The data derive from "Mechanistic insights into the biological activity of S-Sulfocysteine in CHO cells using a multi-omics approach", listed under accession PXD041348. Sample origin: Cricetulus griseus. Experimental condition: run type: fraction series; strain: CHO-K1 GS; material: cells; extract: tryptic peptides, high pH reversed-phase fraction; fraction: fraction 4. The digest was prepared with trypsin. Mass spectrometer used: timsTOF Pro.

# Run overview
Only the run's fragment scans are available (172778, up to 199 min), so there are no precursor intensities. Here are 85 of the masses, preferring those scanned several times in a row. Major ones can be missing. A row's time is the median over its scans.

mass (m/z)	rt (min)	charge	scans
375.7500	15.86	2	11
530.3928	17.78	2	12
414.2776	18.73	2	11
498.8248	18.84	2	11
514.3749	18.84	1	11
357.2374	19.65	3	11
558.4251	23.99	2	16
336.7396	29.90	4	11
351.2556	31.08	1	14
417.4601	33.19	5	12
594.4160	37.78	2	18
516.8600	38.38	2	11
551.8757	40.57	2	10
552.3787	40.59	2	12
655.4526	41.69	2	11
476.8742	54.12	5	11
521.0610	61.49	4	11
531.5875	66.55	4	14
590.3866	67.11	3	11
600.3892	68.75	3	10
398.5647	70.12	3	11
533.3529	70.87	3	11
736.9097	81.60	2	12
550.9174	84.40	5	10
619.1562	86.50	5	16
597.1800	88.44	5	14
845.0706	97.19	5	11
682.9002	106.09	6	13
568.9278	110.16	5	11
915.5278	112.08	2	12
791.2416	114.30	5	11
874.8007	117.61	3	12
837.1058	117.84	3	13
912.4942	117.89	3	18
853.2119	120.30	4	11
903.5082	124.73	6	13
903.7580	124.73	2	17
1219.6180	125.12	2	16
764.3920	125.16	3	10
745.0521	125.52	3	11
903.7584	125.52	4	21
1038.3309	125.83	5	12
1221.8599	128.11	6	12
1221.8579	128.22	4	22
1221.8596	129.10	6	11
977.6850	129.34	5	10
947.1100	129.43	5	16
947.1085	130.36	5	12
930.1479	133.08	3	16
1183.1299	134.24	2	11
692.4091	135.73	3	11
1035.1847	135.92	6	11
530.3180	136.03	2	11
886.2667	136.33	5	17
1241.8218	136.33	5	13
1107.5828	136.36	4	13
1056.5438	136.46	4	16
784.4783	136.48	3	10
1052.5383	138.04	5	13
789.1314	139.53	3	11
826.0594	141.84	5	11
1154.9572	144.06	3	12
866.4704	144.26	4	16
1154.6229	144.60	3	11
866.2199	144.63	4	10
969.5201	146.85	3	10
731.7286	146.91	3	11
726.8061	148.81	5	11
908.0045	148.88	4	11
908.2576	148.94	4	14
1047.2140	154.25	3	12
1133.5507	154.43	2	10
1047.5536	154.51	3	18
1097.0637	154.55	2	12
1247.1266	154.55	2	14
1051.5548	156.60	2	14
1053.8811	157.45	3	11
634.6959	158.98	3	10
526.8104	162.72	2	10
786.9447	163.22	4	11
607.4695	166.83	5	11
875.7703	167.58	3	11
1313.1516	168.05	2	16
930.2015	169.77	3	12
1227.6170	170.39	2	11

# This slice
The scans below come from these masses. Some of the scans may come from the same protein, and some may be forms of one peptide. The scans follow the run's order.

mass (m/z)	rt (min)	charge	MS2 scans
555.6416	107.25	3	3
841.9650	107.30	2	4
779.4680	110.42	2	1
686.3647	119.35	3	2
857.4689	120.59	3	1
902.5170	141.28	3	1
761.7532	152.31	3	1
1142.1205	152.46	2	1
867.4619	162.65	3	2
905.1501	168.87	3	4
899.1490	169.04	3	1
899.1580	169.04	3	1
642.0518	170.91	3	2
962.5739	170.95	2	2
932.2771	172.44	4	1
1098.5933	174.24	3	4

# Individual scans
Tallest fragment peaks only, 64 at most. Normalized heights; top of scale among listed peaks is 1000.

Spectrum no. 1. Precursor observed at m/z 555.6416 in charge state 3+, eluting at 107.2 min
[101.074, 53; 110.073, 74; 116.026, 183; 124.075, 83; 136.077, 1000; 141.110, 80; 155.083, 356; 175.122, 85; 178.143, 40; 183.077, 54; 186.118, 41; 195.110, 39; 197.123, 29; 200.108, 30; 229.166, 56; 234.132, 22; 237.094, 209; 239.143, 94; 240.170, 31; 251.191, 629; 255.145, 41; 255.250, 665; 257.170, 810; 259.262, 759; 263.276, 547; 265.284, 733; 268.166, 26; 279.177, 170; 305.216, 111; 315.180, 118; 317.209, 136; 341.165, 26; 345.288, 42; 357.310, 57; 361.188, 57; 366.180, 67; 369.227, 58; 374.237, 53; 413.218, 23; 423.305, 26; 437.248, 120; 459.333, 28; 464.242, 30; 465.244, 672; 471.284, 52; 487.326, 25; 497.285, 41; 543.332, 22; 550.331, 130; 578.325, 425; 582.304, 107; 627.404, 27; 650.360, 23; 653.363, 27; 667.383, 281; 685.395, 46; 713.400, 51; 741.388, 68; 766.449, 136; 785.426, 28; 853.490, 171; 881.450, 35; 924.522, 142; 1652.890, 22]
Best candidate: (+304.21)-C(+57.02)LYASVLT(-18.01)AQPR
P(correct): 85%
Protein: Elongation factor 2 (EEF2, P09445)
Fragment assignments: 136.08 immonium Y, 465.24 b1, 578.33 b2, 667.38 y6, 853.49 y8, 924.52 y9, 766.45 y7, 550.33 a2, 437.25 a1, 175.12 y1, 741.39 b3, 713.40 a3, 255.15 y2-NH3, 881.45 b5-H2O, 268.17 int(LT(-18.01)A), 650.36 y6-NH3

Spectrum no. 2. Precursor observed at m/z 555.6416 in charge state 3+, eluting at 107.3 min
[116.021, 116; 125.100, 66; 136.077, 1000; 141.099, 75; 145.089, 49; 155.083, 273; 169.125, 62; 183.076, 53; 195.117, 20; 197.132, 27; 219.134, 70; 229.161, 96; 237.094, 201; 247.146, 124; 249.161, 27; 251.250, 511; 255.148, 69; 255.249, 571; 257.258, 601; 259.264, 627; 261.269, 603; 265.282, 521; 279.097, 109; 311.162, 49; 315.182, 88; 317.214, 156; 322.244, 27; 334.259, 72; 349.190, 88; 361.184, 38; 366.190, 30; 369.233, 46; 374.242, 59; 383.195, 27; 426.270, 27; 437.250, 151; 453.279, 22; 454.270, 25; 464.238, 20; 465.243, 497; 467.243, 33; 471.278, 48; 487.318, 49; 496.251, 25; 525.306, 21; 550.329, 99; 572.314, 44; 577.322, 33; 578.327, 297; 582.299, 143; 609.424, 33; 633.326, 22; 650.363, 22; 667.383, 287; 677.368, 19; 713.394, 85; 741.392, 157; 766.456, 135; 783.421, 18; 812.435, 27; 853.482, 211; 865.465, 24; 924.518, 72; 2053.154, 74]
Best candidate: (+304.21)-C(+57.02)LYASVLT(-18.01)AQPR
P(correct): 40%
Protein: Elongation factor 2 (EEF2, P09445), if the peptide is right
Fragment assignments: 136.08 immonium Y, 465.24 b1, 578.33 b2, 667.38 y6, 853.48 y8, 741.39 b3, 437.25 a1, 766.46 y7, 550.33 a2, 713.39 a3, 924.52 y9, 255.15 y2-NH3, 812.44 b4, 650.36 y6-NH3

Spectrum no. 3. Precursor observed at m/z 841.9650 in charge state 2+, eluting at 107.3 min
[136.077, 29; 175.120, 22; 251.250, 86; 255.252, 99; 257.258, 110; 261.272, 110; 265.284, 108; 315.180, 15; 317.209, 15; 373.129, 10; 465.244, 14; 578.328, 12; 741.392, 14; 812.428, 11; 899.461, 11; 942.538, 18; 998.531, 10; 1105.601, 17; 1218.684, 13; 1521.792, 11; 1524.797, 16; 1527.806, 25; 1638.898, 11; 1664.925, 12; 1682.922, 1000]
Against scan 1, the neutral mass is about 18.01 Da heavier. Shared peaks include that scan's b1, b2, b3 and y1. Moved by the same mass: that scan's y9 to 942.54.
Best candidate: (+304.21)-C(+57.02)LYASVLTAQPR
P(correct): 90%
Protein: Elongation factor 2 (EEF2, P09445)
Fragment assignments: 1682.92 parent, 136.08 immonium Y, 175.12 y1, 942.54 y9, 1105.60 y10, 741.39 b3, 465.24 b1, 1218.68 y11, 578.33 b2, 899.46 b5, 812.43 b4, 998.53 b6

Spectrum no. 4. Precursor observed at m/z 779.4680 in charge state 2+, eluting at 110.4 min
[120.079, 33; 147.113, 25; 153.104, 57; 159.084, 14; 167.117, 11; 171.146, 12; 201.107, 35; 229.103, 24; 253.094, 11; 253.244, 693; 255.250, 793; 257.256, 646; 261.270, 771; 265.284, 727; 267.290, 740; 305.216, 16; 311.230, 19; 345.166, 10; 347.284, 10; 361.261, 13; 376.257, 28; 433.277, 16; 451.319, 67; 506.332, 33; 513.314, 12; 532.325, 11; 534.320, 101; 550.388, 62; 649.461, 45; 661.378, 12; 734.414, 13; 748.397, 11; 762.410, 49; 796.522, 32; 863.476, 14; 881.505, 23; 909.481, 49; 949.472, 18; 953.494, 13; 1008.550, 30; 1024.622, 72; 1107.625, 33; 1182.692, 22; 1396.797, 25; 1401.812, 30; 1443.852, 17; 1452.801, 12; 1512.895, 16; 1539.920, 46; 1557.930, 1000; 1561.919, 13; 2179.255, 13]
Best candidate: (+304.21)-AGTPMFVVK(+304.21)
P(correct): 90%
Protein: Elongation factor 2 (EEF2, P09445)
Fragment assignments: 1557.93 parent, 534.32 b3, 1024.62 y6, 451.32 y1, 550.39 y2, 909.48 b6, 762.41 b5, 649.46 y3, 120.08 immonium F, 506.33 a3, 1107.63 b8, 796.52 y4, 1008.55 b7, 376.26 b1, 1182.69 y8, 305.22 cleaved tag, 433.28 b2, 734.41 a5

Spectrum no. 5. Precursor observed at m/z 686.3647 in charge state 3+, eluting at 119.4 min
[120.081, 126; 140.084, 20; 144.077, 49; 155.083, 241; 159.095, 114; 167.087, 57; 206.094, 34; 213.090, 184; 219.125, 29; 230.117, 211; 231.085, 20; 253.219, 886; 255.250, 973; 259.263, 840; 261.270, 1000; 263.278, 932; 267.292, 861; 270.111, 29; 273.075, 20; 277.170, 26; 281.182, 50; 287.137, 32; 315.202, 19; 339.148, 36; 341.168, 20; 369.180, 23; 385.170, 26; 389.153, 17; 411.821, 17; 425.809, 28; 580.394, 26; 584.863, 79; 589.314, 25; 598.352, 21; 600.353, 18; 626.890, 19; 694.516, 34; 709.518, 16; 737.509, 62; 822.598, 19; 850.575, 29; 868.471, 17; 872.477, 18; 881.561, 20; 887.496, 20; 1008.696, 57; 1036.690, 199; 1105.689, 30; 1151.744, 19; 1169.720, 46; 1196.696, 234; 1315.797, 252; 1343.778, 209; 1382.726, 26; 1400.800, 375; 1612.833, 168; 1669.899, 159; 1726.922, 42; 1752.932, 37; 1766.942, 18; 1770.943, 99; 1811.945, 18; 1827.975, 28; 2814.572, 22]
Best candidate: (+304.21)-K(+304.21)IWC(+57.02)FGPDGTGPN
P(correct): 99%
Protein: Elongation factor 2 (EEF2, P09445)
Fragment assignments: 1400.80 b6, 1196.70 b4, 230.12 y2, 1343.78 b5, 1036.69 b3, 213.09 y2-NH3, 1669.90 b9, 120.08 immonium F, 1770.94 b10, 737.51 b1, 1008.70 a3, 1752.93 b10-H2O, 287.14 y3, 270.11 y3-NH3, 1827.98 b11, 425.81 b2^2, 822.60 a2, 709.52 a1

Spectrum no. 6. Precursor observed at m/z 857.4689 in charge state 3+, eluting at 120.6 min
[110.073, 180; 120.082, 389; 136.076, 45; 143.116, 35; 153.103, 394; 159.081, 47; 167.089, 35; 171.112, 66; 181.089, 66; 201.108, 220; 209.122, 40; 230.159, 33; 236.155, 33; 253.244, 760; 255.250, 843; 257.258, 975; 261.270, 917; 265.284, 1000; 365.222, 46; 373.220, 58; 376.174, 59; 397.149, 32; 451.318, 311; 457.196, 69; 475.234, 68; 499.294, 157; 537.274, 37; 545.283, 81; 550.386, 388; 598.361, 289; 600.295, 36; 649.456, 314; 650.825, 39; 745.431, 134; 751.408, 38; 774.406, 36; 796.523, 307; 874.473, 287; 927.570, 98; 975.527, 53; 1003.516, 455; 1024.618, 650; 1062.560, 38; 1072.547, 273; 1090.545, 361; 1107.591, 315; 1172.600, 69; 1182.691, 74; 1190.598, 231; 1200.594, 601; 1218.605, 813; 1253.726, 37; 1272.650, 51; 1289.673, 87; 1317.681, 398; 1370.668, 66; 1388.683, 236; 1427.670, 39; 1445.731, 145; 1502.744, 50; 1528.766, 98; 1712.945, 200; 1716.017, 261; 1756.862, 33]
Relative to scan 4, the neutral mass is about 1012.46 Da heavier. Shared peaks include scan 4's y1, y2, y3, y4, y6 and y8. Moved by the same mass: that scan's b2 to 1445.73 (b11 here).
Best candidate: (+304.21)-GHVFEESQVAGTPMFVVK(+304.21)
P(correct): 99%
Protein: Elongation factor 2 (EEF2, P09445)
Fragment assignments: 1218.61 b8, 1024.62 y6, 1200.59 b8-H2O, 1003.52 b6, 1317.68 b9, 120.08 immonium F, 550.39 y2, 1090.55 b7, 649.46 y3, 451.32 y1, 796.52 y4, 598.36 b3, 874.47 b5, 1072.55 b7-H2O, 110.07 immonium H, 499.29 b2, 1445.73 b11, 745.43 b4, 1528.77 b12-H2O, 927.57 y5, 1289.67 a9, 1182.69 y8, 475.23 int(PMFV), 171.11 int(VA), 373.22 b4^2, 975.53 a6, 650.83 b9-NH3^2, 1253.73 y9, 143.12 int(VA-CO), 1756.86 b14-H2O

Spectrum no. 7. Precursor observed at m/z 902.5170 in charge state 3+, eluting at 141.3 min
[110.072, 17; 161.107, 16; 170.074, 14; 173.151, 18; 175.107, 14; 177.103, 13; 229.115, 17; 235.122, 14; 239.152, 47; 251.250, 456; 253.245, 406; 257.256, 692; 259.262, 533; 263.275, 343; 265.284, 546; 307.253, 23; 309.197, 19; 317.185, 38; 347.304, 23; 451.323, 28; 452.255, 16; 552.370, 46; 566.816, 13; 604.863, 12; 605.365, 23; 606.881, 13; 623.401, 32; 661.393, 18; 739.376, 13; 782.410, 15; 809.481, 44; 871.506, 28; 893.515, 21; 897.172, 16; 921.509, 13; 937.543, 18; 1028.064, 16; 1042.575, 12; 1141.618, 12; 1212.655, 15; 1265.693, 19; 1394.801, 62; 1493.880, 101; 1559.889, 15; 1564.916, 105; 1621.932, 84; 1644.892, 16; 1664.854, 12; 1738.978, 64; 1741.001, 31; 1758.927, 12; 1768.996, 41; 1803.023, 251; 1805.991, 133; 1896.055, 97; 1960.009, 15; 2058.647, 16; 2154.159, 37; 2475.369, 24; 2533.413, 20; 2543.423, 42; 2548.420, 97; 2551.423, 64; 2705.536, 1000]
Best candidate: (+304.21)-NEIK(+304.21)DSVVAGFQWATK(+304.21)
P(correct): 90%
Protein: Elongation factor 2 (EEF2, P09445)
Fragment assignments: 2705.54 parent, 1564.92 b9, 1493.88 b8, 1621.93 b10, 1394.80 b7, 552.37 y2, 809.48 y4, 1769.00 b11, 2154.16 b14, 623.40 y3, 1741.00 a11, 451.32 y1, 937.54 y5, 661.39 b3, 1212.66 y8, 604.86 b5^2, 1141.62 y7

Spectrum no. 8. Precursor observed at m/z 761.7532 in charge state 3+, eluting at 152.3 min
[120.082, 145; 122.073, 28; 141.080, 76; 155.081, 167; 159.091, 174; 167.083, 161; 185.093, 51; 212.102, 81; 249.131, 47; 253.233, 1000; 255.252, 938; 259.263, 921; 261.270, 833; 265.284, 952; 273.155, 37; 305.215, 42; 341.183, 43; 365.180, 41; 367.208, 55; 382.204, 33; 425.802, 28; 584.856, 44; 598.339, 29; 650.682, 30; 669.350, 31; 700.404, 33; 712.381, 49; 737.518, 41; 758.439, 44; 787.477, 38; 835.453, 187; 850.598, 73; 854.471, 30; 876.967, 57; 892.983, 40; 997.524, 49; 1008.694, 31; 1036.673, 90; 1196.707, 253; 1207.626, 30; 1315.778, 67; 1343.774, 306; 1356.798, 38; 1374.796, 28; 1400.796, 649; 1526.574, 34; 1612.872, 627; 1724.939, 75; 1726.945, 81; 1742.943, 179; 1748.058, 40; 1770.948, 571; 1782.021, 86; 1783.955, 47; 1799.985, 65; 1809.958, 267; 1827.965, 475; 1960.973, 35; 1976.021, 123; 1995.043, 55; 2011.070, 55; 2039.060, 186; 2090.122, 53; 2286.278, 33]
Compared with scan 5, the neutral mass is about 226.17 Da heavier. Recurring here: that scan's b1, b2^2, b3, b4, b5, b6, b10 and b11.
Best candidate: (+304.21)-K(+304.21)IWC(+57.02)FGPDGTGPNIL
P(correct): 99%
Protein: Elongation factor 2 (EEF2, P09445)
Fragment assignments: 1400.80 b6, 1612.87 b8, 1770.95 b10, 1827.97 b11, 1343.77 b5, 1809.96 b11-H2O, 1196.71 b4, 835.45 b9^2, 2039.06 b13, 1742.94 a10, 159.09 immonium W, 120.08 immonium F, 1036.67 b3, 850.60 b2, 1315.78 a5, 876.97 b10-H2O^2, 2011.07 a13, 305.22 cleaved tag, 737.52 b1, 382.20 int(GPNI), 425.80 b2^2

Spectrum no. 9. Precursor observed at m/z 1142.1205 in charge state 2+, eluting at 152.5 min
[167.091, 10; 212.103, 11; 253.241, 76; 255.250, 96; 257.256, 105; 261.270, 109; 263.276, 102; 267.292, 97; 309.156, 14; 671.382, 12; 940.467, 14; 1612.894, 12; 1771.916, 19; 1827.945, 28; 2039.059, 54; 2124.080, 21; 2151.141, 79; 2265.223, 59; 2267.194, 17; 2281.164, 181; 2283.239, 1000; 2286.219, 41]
The same neutral mass as scan 8, in a different charge state and at about the same time. The peaks in common include scan 8's b8, b11 and b13.
Best candidate: (+304.21)-K(+304.21)IWC(+57.02)FGPDGTGPNIL
P(correct): 85%
Protein: Elongation factor 2 (EEF2, P09445)
Fragment assignments: 2283.24 parent, 2039.06 b13, 1827.95 b11, 940.47 y10, 1612.89 b8, 671.38 y7

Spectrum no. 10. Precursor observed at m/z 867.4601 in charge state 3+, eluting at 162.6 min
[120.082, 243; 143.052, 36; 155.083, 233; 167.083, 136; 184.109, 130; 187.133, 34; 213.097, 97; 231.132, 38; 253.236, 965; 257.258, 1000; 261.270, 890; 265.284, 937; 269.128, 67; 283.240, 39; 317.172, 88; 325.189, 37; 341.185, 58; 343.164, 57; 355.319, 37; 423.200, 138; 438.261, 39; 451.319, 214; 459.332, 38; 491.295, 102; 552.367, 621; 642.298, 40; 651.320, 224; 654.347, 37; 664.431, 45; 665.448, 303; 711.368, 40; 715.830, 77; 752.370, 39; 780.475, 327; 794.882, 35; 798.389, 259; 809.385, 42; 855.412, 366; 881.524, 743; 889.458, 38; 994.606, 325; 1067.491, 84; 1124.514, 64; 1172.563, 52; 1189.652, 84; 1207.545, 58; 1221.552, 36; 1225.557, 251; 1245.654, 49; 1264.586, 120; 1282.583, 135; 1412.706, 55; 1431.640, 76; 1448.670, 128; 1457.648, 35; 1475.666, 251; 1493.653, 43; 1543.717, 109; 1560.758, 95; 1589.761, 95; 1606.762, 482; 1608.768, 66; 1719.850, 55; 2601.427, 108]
Best candidate: (+304.21)-WC(+57.02)FGPDGTGPNILTDITK(+304.21)
P(correct): 99%
Protein: Elongation factor 2 (EEF2, P09445)
Fragment assignments: 881.52 y5, 552.37 y2, 1606.76 b12, 855.41 b4, 780.48 y4, 994.61 y6, 665.45 y3, 798.39 b3, 1225.56 b8, 1475.67 b11-H2O, 120.08 immonium F, 155.08 int(GP), 651.32 b2, 451.32 y1, 1282.58 b9, 491.30 b1, 1067.49 b6, 1124.51 b7, 1207.55 b8-H2O, 1719.85 b13, 325.19 int(PNI), 654.35 int(PNILTD)

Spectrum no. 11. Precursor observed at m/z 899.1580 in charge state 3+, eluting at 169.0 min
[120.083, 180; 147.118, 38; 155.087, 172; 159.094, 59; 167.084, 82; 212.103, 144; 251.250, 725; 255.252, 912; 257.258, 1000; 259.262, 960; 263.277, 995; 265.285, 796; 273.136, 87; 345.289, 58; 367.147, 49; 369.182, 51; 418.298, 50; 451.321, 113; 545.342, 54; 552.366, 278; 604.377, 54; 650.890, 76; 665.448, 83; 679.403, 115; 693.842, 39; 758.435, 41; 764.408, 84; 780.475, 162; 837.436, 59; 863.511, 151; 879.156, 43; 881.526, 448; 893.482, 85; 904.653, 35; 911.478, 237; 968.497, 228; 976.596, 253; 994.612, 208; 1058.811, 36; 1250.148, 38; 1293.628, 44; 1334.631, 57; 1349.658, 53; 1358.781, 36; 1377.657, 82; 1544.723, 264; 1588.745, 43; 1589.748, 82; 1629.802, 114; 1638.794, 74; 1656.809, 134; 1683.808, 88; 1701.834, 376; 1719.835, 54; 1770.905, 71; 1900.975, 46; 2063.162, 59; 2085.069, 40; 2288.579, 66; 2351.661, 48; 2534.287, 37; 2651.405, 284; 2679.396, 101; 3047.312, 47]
Best candidate: (+304.21)-IWC(+57.02)FGPDGT(-18.01)GPNILTDITK(+304.21)
P(correct): 35%
Next best: (+304.21)-IWC(+57.02)FGPDGTGPNILT(-18.01)DITK(+304.21) (prob. 5%); (+304.21)-IWC(+57.02)FGPD(-18.01)GTGPNILTDITK(+304.21) (prob. 5%)
The site of the modification is ambiguous.
Protein: Elongation factor 2 (EEF2, P09445), if the peptide is right
Fragment assignments (top candidate): 881.53 y5, 1701.83 b13, 552.37 y2, 976.60 y6-H2O, 911.48 b4, 968.50 b5, 994.61 y6, 120.08 immonium F, 780.48 y4, 863.51 y5-H2O, 679.40 y10-H2O^2, 451.32 y1, 1683.81 b13-H2O, 893.48 parent-NH3^3, 764.41 b3, 665.45 y3, 1377.66 b10, 650.89 y9-H2O^2, 159.09 immonium W, 545.34 y7-H2O^2, 604.38 b2, 1349.66 a10, 418.30 b1, 1588.75 b12, 758.44 y12^2, 1358.78 y10-NH3

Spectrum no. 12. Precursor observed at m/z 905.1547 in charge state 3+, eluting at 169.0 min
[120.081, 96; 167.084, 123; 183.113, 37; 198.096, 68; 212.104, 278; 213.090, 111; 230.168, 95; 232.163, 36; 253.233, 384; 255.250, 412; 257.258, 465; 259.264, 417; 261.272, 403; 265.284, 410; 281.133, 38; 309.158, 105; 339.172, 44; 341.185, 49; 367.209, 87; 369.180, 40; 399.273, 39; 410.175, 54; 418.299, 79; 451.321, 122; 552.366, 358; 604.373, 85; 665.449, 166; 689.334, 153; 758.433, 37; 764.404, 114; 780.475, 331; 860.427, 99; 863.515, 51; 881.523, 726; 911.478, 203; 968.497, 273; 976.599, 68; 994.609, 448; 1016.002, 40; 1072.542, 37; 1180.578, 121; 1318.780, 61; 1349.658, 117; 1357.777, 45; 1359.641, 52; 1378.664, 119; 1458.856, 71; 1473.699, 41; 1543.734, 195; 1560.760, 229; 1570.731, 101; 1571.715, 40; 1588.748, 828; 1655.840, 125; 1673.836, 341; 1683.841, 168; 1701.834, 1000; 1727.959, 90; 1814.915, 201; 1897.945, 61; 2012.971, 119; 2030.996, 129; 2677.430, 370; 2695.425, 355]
Compared with scan 10, this peptide measures about 113.08 Da heavier. Shared peaks include that scan's y1, y2, y3, y4, y5 and y6. Moved by the same mass: scan 10's b1 to 604.37 (b2 here), b2 to 764.40 (b3 here), b3 to 911.48 (b4 here), b4 to 968.50 (b5 here), b6 to 1180.58 (b7 here).
Best candidate: (+304.21)-IWC(+57.02)FGPDGTGPNILTDITK(+304.21)
P(correct): 99%
Protein: Elongation factor 2 (EEF2, P09445)
Fragment assignments: 1701.83 b13-H2O, 1588.75 b12-H2O, 881.52 y5, 994.61 y6, 552.37 y2, 780.48 y4, 212.10 int(PN), 968.50 b5, 911.48 b4, 1814.92 b14-H2O, 665.45 y3, 2031.00 b16-H2O, 451.32 y1, 1180.58 b7, 764.40 b3, 120.08 immonium F, 1727.96 y14-H2O, 604.37 b2, 418.30 b1, 1458.86 y11-H2O, 976.60 y6-H2O, 1318.78 y9, 863.52 y5-H2O, 1357.78 y10-H2O, 758.43 y12-H2O^2

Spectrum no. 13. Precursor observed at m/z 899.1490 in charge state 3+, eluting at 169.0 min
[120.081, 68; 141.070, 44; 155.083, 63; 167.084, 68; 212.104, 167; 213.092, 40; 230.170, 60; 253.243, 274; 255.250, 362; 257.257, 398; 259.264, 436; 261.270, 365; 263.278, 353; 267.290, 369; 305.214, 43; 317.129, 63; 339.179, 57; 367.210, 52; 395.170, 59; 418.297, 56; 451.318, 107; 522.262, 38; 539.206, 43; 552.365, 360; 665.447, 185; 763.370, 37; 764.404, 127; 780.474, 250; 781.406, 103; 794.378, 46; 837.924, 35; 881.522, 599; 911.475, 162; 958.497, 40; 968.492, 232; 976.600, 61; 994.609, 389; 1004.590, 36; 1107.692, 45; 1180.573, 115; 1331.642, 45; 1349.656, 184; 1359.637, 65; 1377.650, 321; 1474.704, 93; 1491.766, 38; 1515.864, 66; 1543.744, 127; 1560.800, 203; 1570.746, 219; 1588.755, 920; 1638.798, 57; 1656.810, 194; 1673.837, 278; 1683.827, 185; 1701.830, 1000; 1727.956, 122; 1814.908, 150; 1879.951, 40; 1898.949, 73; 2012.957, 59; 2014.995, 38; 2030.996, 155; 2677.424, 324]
Against scan 12, the neutral mass is about 18.02 Da lighter. Shared peaks include that scan's b5, b7, y1, y2, y3, y4, y5 and y6.
Best candidate: (+304.21)-IWC(+57.02)FGPDGT(-18.01)GPNILTDITK(+304.21)
P(correct): 85%
Protein: Elongation factor 2 (EEF2, P09445)
Fragment assignments: 1701.83 b13, 1588.76 b12, 881.52 y5, 994.61 y6, 552.37 y2, 1377.65 b10, 1673.84 a13, 780.47 y4, 968.49 b5, 1570.75 b12-H2O, 665.45 y3, 1683.83 b13-H2O, 1349.66 a10, 212.10 int(PN), 911.48 b4, 2031.00 b16, 1814.91 b14, 764.40 b3, 1727.96 y14, 1180.57 b7, 451.32 y1, 1474.70 b11, 1898.95 b15-NH3, 120.08 immonium F, 1515.86 y12, 1359.64 b10-H2O, 976.60 y6-H2O, 418.30 b1, 1107.69 y7, 305.21 cleaved tag

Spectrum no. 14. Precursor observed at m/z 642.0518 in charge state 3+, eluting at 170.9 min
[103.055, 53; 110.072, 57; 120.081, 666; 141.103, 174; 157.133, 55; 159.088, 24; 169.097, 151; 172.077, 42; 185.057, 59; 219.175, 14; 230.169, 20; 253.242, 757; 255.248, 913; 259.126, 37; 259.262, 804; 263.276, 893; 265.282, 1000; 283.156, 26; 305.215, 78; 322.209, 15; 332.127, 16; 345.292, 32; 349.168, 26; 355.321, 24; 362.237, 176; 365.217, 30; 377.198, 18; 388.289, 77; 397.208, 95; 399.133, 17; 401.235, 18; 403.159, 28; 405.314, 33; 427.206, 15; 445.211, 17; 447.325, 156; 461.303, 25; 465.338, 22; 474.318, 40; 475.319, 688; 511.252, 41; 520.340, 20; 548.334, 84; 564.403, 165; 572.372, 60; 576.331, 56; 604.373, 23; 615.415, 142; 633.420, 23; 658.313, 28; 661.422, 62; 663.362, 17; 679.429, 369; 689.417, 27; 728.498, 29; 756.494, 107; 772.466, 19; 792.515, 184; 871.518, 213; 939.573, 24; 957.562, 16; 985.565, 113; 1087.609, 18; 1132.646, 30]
Best candidate: (+304.21)-GIPALDNFLDK(+304.21)L
P(correct): 99%
Protein: Elongation factor 2 (EEF2, P09445)
Fragment assignments: 475.32 b2, 120.08 immonium F, 679.43 y3, 871.52 b6, 792.52 y4, 362.24 b1, 564.40 y2, 447.33 a2, 985.57 b7, 756.49 b5, 397.21 int(PALD), 305.22 cleaved tag, 661.42 y3-H2O, 572.37 b3, 511.25 int(PALDN), 728.50 a5, 939.57 y5, 957.56 a7

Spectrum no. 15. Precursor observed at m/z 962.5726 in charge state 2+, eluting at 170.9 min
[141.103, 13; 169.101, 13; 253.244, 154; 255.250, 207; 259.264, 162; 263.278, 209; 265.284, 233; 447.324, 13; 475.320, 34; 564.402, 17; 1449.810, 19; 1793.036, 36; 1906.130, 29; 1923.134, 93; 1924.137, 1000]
Best candidate: (+304.21)-GIPALDNFLDK(+304.21)L
P(correct): 85%
Protein: Elongation factor 2 (EEF2, P09445)
Fragment assignments: 1924.14 parent, 1793.04 b11, 475.32 b2, 1449.81 y10, 564.40 y2, 447.32 a2

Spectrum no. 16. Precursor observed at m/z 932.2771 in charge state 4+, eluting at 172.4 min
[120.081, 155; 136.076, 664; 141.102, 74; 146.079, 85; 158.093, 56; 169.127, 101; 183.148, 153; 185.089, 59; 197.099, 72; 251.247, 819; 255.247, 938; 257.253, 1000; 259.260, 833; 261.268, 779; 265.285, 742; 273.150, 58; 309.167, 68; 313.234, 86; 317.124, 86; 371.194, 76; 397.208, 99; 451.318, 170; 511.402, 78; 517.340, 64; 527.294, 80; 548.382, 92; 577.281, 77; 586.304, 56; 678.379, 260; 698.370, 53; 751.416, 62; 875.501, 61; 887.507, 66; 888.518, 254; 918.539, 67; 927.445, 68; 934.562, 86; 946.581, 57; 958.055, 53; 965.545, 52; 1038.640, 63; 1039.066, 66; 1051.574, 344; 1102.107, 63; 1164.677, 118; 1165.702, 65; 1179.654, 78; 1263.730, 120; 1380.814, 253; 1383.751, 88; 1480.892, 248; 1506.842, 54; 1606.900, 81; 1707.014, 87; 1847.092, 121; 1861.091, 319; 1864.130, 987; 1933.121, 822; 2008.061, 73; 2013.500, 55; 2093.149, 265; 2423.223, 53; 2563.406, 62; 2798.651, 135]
Best candidate: (+304.21)-LMEPIYLVEIQC(+57.02)PEQVVGGIYGVLNRK(+304.21)
P(correct): 90%
Protein: Elongation factor 2 (EEF2, P09445)
Fragment assignments: 1933.12 y15, 136.08 immonium Y, 1051.57 b6, 2093.15 y16, 678.38 b3, 888.52 b5, 1380.81 y10, 451.32 y1, 1263.73 b8, 1164.68 b7, 1707.01 y13, 371.19 int(EIQ), 918.54 y14^2, 1102.11 y17-H2O^2, 958.06 y15-H2O^2

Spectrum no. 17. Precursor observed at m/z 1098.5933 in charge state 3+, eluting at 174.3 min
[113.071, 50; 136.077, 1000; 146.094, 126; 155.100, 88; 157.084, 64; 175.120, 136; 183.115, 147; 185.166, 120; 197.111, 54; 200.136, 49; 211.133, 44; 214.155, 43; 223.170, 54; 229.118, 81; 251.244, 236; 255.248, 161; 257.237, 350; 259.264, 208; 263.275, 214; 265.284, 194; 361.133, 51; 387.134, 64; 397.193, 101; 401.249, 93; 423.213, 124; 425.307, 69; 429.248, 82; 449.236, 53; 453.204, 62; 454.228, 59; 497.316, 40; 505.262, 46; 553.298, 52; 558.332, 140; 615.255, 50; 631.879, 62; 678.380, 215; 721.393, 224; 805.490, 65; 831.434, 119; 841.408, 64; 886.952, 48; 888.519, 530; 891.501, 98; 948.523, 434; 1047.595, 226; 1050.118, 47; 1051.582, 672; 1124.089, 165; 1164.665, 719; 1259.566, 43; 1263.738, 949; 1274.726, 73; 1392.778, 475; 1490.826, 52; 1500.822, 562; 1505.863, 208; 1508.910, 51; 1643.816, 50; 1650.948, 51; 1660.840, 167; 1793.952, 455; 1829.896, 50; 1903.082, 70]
Relative to scan 16, the neutral mass is about 432.32 Da lighter. Shared peaks include that scan's b3, b5, b6, b7 and b8. Moved by the same mass: that scan's y15 to 1500.82 (y14 here), y16 to 1660.84 (y15 here).
Best candidate: (+304.21)-LMEPIYLVEIQC(+57.02)PEQVVGGIYGVLNR
P(correct): 99%
Protein: Elongation factor 2 (EEF2, P09445)
Fragment assignments: 136.08 immonium Y, 1263.74 b8, 1164.67 b7, 1051.58 b6, 1500.82 y14, 888.52 b5, 1392.78 b9, 1793.95 b12, 948.52 y9, 1047.60 y10, 721.39 y6, 678.38 b3, 1505.86 b10, 1660.84 y15, 558.33 y5, 175.12 y1, 891.50 y8, 229.12 int(VE), 1274.73 y12, 387.13 int(C(+57.02)PE), 454.23 int(PEQV), 553.30 int(PEQVV), 1643.82 y15-NH3, 505.26 int(YLVE)

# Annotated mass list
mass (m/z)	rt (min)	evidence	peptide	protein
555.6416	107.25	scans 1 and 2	(+304.21)-C(+57.02)LYASVLT(-18.01)AQPR	EEF2
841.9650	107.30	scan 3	(+304.21)-C(+57.02)LYASVLTAQPR	EEF2
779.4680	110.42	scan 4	(+304.21)-AGTPMFVVK(+304.21)	EEF2
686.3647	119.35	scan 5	(+304.21)-K(+304.21)IWC(+57.02)FGPDGTGPN	EEF2
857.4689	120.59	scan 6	(+304.21)-GHVFEESQVAGTPMFVVK(+304.21)	EEF2
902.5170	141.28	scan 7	(+304.21)-NEIK(+304.21)DSVVAGFQWATK(+304.21)	EEF2
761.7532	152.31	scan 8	(+304.21)-K(+304.21)IWC(+57.02)FGPDGTGPNIL	EEF2
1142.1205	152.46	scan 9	(+304.21)-K(+304.21)IWC(+57.02)FGPDGTGPNIL	EEF2
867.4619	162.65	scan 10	(+304.21)-WC(+57.02)FGPDGTGPNILTDITK(+304.21)	EEF2
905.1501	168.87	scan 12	(+304.21)-IWC(+57.02)FGPDGTGPNILTDITK(+304.21)	EEF2
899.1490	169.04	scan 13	(+304.21)-IWC(+57.02)FGPDGT(-18.01)GPNILTDITK(+304.21)	EEF2
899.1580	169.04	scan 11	(+304.21)-IWC(+57.02)FGPDGT(-18.01)GPNILTDITK(+304.21) (only a guess)	EEF2, if the peptide is right
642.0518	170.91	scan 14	(+304.21)-GIPALDNFLDK(+304.21)L	EEF2
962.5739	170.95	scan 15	(+304.21)-GIPALDNFLDK(+304.21)L	EEF2
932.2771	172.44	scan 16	(+304.21)-LMEPIYLVEIQC(+57.02)PEQVVGGIYGVLNRK(+304.21)	EEF2
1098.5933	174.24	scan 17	(+304.21)-LMEPIYLVEIQC(+57.02)PEQVVGGIYGVLNR	EEF2

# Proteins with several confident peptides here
- Scans 1, 3, 4, 5, 6, 7, 8, 9, 10, 12, 13, 14, 15, 16 and 17: 11 peptides of Elongation factor 2 (EEF2, P09445). These scans cover residues 648-667, 673-688, 728-766, 768-785 and 847-858 of its 858 residues. Scans 2 and 11 may belong here too.